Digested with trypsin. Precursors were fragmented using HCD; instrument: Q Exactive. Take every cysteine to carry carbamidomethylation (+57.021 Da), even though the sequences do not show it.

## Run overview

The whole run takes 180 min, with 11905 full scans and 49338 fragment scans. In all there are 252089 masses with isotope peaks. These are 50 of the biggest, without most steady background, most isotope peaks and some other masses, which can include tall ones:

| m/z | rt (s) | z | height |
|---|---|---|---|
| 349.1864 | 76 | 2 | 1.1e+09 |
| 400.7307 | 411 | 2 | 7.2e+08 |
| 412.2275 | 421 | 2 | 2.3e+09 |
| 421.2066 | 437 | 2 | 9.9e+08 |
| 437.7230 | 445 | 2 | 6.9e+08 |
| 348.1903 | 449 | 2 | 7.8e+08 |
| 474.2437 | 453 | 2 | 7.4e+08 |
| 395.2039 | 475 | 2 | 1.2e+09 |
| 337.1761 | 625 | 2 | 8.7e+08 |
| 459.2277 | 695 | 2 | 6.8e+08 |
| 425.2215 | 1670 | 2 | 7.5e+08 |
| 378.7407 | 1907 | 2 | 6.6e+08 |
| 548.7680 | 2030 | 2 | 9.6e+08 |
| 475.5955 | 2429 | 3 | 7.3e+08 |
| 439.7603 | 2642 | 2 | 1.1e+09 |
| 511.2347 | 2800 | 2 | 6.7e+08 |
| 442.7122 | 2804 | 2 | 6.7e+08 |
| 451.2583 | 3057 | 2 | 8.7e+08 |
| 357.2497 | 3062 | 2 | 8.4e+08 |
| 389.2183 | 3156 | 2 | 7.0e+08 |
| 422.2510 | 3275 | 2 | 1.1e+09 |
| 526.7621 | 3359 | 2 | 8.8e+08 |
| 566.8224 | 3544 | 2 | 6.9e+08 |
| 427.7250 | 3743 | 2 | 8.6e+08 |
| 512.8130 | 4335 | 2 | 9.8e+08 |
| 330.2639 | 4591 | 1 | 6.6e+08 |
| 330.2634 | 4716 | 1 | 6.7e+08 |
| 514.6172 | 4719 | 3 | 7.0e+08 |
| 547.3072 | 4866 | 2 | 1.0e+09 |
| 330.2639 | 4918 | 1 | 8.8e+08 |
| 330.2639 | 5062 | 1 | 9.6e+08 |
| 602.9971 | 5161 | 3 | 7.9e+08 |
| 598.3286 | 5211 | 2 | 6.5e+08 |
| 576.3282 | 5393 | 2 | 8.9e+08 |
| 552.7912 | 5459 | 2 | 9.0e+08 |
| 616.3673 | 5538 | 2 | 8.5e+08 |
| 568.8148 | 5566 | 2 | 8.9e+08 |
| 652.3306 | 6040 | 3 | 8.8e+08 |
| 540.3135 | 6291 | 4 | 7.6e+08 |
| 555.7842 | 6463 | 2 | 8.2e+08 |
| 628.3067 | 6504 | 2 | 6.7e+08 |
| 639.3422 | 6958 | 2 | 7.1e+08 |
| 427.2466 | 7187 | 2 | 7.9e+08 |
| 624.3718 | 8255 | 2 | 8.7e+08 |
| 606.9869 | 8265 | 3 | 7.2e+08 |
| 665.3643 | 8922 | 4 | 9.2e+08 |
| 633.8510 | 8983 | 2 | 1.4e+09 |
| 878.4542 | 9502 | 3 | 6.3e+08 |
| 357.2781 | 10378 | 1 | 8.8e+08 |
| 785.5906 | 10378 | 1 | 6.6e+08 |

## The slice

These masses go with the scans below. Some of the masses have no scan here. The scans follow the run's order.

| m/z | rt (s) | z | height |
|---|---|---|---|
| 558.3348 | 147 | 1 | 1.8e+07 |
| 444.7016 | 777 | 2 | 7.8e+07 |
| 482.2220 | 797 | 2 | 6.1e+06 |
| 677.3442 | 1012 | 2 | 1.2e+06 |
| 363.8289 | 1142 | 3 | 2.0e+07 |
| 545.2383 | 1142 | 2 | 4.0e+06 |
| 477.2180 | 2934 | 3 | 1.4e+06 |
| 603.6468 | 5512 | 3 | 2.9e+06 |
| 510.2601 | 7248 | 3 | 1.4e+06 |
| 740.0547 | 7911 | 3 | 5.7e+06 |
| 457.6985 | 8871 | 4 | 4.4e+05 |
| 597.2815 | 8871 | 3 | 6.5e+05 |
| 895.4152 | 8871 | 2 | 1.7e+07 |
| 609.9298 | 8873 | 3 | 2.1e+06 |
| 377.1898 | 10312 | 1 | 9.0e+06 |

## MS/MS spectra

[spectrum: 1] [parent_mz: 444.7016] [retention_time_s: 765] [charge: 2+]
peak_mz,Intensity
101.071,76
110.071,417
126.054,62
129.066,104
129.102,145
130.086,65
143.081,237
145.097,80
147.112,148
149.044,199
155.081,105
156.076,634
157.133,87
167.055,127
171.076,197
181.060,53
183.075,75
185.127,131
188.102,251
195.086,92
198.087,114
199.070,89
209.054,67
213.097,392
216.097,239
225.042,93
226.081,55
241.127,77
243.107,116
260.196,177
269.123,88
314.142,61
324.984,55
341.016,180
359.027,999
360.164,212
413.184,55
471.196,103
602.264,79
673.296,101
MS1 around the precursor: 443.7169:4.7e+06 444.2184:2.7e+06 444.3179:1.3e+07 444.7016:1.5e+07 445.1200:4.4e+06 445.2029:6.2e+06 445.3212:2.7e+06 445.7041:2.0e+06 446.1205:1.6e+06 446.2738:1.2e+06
Peaks accounted for: {"156.076": "y1", "213.097": "y2", "360.164": "y3", "602.264": "y5", "673.296": "y6", "216.097": "b2", "195.086": "y2-H2O", "471.196": "y4-NH3", "198.087": "b2-H2O", "199.070": "b2-NH3", "269.123": "b3-H2O", "188.102": "a2", "243.107": "int NQ", "314.142": "int ANQ", "101.071": "immonium Q", "110.071": "immonium H"}
First choice: NTANQFGH
Estimated confidence: confident

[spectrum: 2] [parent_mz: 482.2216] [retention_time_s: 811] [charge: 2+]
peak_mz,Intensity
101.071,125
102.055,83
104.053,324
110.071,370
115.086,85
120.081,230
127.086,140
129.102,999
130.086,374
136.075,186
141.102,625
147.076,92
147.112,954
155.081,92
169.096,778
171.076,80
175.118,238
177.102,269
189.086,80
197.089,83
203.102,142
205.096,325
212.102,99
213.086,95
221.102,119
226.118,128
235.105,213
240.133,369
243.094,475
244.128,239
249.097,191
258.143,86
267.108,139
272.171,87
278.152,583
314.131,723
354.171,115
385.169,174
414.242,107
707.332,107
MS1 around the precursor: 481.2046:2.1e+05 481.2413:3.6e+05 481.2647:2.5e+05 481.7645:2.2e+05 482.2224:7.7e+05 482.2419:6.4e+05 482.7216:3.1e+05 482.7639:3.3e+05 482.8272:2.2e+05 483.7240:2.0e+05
Peaks accounted for: none
First choice: no peptide assigned

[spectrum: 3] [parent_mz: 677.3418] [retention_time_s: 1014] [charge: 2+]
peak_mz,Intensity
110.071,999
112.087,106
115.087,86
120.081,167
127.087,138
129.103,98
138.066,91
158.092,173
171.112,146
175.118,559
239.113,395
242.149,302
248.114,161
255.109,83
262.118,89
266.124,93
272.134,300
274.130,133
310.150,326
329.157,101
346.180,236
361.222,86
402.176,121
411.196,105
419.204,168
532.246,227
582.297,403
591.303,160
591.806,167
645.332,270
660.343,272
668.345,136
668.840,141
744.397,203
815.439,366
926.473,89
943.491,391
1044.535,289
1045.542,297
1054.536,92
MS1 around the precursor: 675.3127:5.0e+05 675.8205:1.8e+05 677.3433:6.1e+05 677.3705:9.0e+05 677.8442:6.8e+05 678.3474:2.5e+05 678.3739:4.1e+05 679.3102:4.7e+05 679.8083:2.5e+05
Peaks accounted for: {"175.118": "y1", "346.180": "y3", "532.246": "y5", "645.332": "y6", "744.397": "y7", "815.439": "y8", "943.491": "y9", "1044.535": "y10", "591.303": "y11 2+", "310.150": "b3", "411.196": "b4", "158.092": "y1-NH3", "329.157": "y3-NH3", "926.473": "y9-NH3", "582.297": "y11-H2O 2+", "668.345": "precursor-H2O 2+", "171.112": "int AV", "239.113": "int TH", "110.071": "immonium H", "112.087": "immonium R-NH3", "591.806": "y11 2+ isotope", "1045.542": "y10 isotope"}
First choice: ATHTQAVLGENGR
Estimated confidence: confident

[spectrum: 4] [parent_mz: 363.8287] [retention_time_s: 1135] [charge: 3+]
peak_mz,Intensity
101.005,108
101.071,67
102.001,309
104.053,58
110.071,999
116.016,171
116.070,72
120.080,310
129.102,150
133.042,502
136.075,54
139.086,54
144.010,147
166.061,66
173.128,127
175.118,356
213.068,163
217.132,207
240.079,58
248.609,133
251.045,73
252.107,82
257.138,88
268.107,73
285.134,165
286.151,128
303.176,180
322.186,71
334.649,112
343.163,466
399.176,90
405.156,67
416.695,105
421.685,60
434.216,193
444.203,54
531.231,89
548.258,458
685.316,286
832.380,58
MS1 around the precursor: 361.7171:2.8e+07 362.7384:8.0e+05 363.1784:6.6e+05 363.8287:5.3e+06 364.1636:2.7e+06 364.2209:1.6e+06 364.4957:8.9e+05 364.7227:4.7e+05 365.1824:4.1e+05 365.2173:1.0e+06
Peaks accounted for: {"175.118": "y1", "303.176": "y2", "434.216": "y3", "548.258": "y4", "685.316": "y5", "343.163": "y5 2+", "832.380": "y6", "416.695": "y6 2+", "405.156": "b3", "286.151": "y2-NH3", "531.231": "y4-NH3", "334.649": "y5-NH3 2+", "240.079": "b2-H2O", "133.042": "a1", "252.107": "int HN", "257.138": "int FH-CO", "285.134": "int FH", "399.176": "int FHN", "101.071": "immonium Q", "104.053": "immonium M", "110.071": "immonium H", "120.080": "immonium F"}
First choice: CPFHNMQR
Estimated confidence: confident

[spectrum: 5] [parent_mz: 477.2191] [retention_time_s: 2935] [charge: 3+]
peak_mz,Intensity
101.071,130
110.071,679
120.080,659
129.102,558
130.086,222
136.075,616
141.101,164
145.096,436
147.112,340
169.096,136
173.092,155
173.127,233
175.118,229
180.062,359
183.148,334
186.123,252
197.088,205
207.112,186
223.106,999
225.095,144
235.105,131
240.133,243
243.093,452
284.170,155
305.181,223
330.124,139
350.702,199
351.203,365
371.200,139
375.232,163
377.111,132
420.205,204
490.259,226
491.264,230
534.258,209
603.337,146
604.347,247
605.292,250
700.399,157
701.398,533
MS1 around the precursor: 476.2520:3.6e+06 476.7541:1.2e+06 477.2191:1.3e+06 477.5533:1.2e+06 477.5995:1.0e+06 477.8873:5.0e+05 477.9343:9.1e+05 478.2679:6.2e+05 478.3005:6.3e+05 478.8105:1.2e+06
Peaks accounted for: {"147.112": "y1", "284.170": "y2", "371.200": "y3", "534.258": "y4", "605.292": "y5", "377.111": "b3", "129.102": "y1-H2O", "130.086": "y1-NH3", "110.071": "immonium H", "120.080": "immonium F", "136.075": "immonium Y"}
First choice: CTDFTTVAYSHK
Estimated confidence: fairly confident

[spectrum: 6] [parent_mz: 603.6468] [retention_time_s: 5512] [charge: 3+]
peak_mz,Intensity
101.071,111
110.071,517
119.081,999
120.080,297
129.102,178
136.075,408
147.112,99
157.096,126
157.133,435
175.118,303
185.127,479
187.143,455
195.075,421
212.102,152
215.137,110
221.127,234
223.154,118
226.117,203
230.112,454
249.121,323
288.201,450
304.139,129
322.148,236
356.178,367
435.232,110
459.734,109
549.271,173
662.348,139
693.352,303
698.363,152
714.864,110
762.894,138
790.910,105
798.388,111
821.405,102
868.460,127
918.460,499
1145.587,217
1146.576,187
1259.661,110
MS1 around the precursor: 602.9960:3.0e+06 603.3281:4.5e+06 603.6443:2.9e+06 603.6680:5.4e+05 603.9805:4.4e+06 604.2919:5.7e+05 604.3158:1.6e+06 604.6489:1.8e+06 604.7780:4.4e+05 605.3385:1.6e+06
Peaks accounted for: {"175.118": "y1", "288.201": "y2", "693.352": "y5", "821.405": "y6", "918.460": "y7", "459.734": "y7 2+", "1145.587": "y9", "698.363": "y11 2+", "230.112": "b2", "212.102": "b2-H2O", "304.139": "int PSH-H2O", "322.148": "int PSH", "435.232": "int PSHI", "549.271": "int PSHIN", "101.071": "immonium Q", "110.071": "immonium H", "120.080": "immonium F"}
First choice: TQPSHINLPQFEELR
Estimated confidence: confident

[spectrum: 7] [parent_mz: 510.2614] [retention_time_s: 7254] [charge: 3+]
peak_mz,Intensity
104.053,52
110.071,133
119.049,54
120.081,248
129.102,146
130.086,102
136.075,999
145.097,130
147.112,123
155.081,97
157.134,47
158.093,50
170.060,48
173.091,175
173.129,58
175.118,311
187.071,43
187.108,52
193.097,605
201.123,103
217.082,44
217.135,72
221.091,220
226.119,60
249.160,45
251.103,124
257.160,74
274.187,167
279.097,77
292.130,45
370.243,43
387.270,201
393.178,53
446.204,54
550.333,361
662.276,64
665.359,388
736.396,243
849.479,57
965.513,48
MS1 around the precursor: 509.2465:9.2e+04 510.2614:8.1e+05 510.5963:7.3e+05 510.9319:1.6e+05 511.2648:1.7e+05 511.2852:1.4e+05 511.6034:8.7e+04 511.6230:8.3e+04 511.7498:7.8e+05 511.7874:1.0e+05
Peaks accounted for: {"175.118": "y1", "274.187": "y2", "387.270": "y3", "550.333": "y4", "665.359": "y5", "736.396": "y6", "849.479": "y7", "221.091": "b2", "292.130": "b3", "393.178": "b4", "158.093": "y1-NH3", "257.160": "y2-NH3", "370.243": "y3-NH3", "446.204": "b5-H2O", "662.276": "b7-H2O", "193.097": "a2", "145.097": "int AT-CO", "155.081": "int AT-H2O", "173.091": "int AT", "187.071": "int AD", "217.082": "int TD", "251.103": "int DY-CO", "279.097": "int DY", "136.075": "immonium Y"}
First choice: GYATATDLADYLVR
Estimated confidence: confident

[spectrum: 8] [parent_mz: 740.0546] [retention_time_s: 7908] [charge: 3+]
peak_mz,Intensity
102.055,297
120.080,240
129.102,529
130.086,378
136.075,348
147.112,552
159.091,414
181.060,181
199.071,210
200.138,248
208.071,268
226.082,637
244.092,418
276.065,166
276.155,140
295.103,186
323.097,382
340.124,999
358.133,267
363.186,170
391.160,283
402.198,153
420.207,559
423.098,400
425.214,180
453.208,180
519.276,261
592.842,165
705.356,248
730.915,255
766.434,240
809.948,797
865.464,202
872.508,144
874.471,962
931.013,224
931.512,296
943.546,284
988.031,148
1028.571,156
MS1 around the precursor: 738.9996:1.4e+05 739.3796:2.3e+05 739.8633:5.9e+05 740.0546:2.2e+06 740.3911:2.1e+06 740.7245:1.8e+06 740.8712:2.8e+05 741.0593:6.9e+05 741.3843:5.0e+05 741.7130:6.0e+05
Peaks accounted for: {"147.112": "y1", "276.155": "y2", "363.186": "y3", "420.207": "y4", "519.276": "y5", "705.356": "y6", "1028.571": "y9", "592.842": "y10 2+", "730.915": "y12 2+", "766.434": "y13 2+", "809.948": "y14 2+", "874.471": "y15 2+", "931.013": "y16 2+", "988.031": "y17 2+", "244.092": "b2", "358.133": "b3", "129.102": "y1-H2O", "130.086": "y1-NH3", "402.198": "y4-H2O", "865.464": "y15-H2O 2+", "226.082": "b2-H2O", "340.124": "b3-H2O", "453.208": "b4-H2O", "102.055": "a1", "136.075": "immonium Y", "159.091": "immonium W", "931.512": "y16 2+ isotope"}
First choice: ENNLESAYLRPLIWVGSEK
Estimated confidence: confident

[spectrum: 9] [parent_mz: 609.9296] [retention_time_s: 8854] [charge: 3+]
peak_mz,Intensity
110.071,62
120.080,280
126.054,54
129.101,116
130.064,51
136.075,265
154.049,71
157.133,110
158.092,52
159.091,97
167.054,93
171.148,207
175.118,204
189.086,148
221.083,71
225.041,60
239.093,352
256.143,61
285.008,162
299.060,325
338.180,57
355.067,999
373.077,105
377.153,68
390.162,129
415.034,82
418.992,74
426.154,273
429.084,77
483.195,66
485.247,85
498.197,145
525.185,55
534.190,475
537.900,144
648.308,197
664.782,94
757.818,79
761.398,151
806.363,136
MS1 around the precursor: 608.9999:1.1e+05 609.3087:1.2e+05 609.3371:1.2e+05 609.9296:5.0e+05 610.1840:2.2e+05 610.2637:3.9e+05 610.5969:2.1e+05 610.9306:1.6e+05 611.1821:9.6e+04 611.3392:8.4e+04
Peaks accounted for: {"175.118": "y1", "338.180": "y2", "485.247": "y3", "648.308": "y4", "761.398": "y5", "664.782": "y10 2+", "757.818": "y11 2+", "537.900": "y12 3+", "158.092": "y1-NH3", "189.086": "a2", "120.080": "immonium F", "136.075": "immonium Y", "159.091": "immonium W"}
First choice: SEPWSVMPDLYFYR with a calcium ion in place of two protons (+37.947 Da) (unlocalised)
Estimated confidence: fairly confident

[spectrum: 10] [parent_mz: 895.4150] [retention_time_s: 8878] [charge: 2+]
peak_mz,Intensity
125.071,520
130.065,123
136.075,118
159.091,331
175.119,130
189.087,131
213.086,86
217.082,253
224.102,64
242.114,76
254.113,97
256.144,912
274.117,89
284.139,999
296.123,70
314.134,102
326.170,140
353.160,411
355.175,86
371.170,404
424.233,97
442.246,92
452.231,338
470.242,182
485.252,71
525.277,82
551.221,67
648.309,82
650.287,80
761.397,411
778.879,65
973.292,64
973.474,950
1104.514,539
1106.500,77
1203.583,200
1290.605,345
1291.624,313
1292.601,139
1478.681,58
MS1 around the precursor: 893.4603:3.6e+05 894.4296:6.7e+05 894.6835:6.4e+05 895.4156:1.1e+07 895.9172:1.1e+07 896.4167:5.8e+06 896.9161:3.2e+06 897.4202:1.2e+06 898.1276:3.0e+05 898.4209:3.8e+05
Against scan 9, this peptide measures about 37.95 Da lighter. The peaks in common include that scan's y1, y3, y4 and y5.
Peaks accounted for: {"175.119": "y1", "485.252": "y3", "648.309": "y4", "761.397": "y5", "973.474": "y7", "1104.514": "y8", "1203.583": "y9", "1290.605": "y10", "217.082": "b2", "314.134": "b3", "296.123": "b3-H2O", "189.087": "a2", "213.086": "int PD", "256.144": "int PW-CO", "274.117": "int WS", "284.139": "int PW", "326.170": "int PDL", "353.160": "int PWS-H2O", "371.170": "int PWS", "470.242": "int PWSV", "136.075": "immonium Y", "159.091": "immonium W"}
First choice: SEPWSVMPDLYFYR
Estimated confidence: confident

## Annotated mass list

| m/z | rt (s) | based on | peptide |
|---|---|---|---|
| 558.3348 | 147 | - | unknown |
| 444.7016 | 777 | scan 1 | NTANQFGH |
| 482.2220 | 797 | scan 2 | unknown |
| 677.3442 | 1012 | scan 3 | ATHTQAVLGENGR |
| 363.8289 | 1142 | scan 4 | CPFHNMQR |
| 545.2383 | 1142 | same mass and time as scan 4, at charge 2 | CPFHNMQR |
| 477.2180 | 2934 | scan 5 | CTDFTTVAYSHK |
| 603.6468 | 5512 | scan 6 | TQPSHINLPQFEELR |
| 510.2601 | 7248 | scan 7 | GYATATDLADYLVR |
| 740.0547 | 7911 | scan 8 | ENNLESAYLRPLIWVGSEK |
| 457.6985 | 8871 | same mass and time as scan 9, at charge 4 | SEPWSVMPDLYFYR and a calcium ion in place of two protons (+37.947 Da), position not fixed by the fragments |
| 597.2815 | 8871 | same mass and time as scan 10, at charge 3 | SEPWSVMPDLYFYR |
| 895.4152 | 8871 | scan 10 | SEPWSVMPDLYFYR |
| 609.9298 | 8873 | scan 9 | SEPWSVMPDLYFYR and a calcium ion in place of two protons (+37.947 Da), position not fixed by the fragments |
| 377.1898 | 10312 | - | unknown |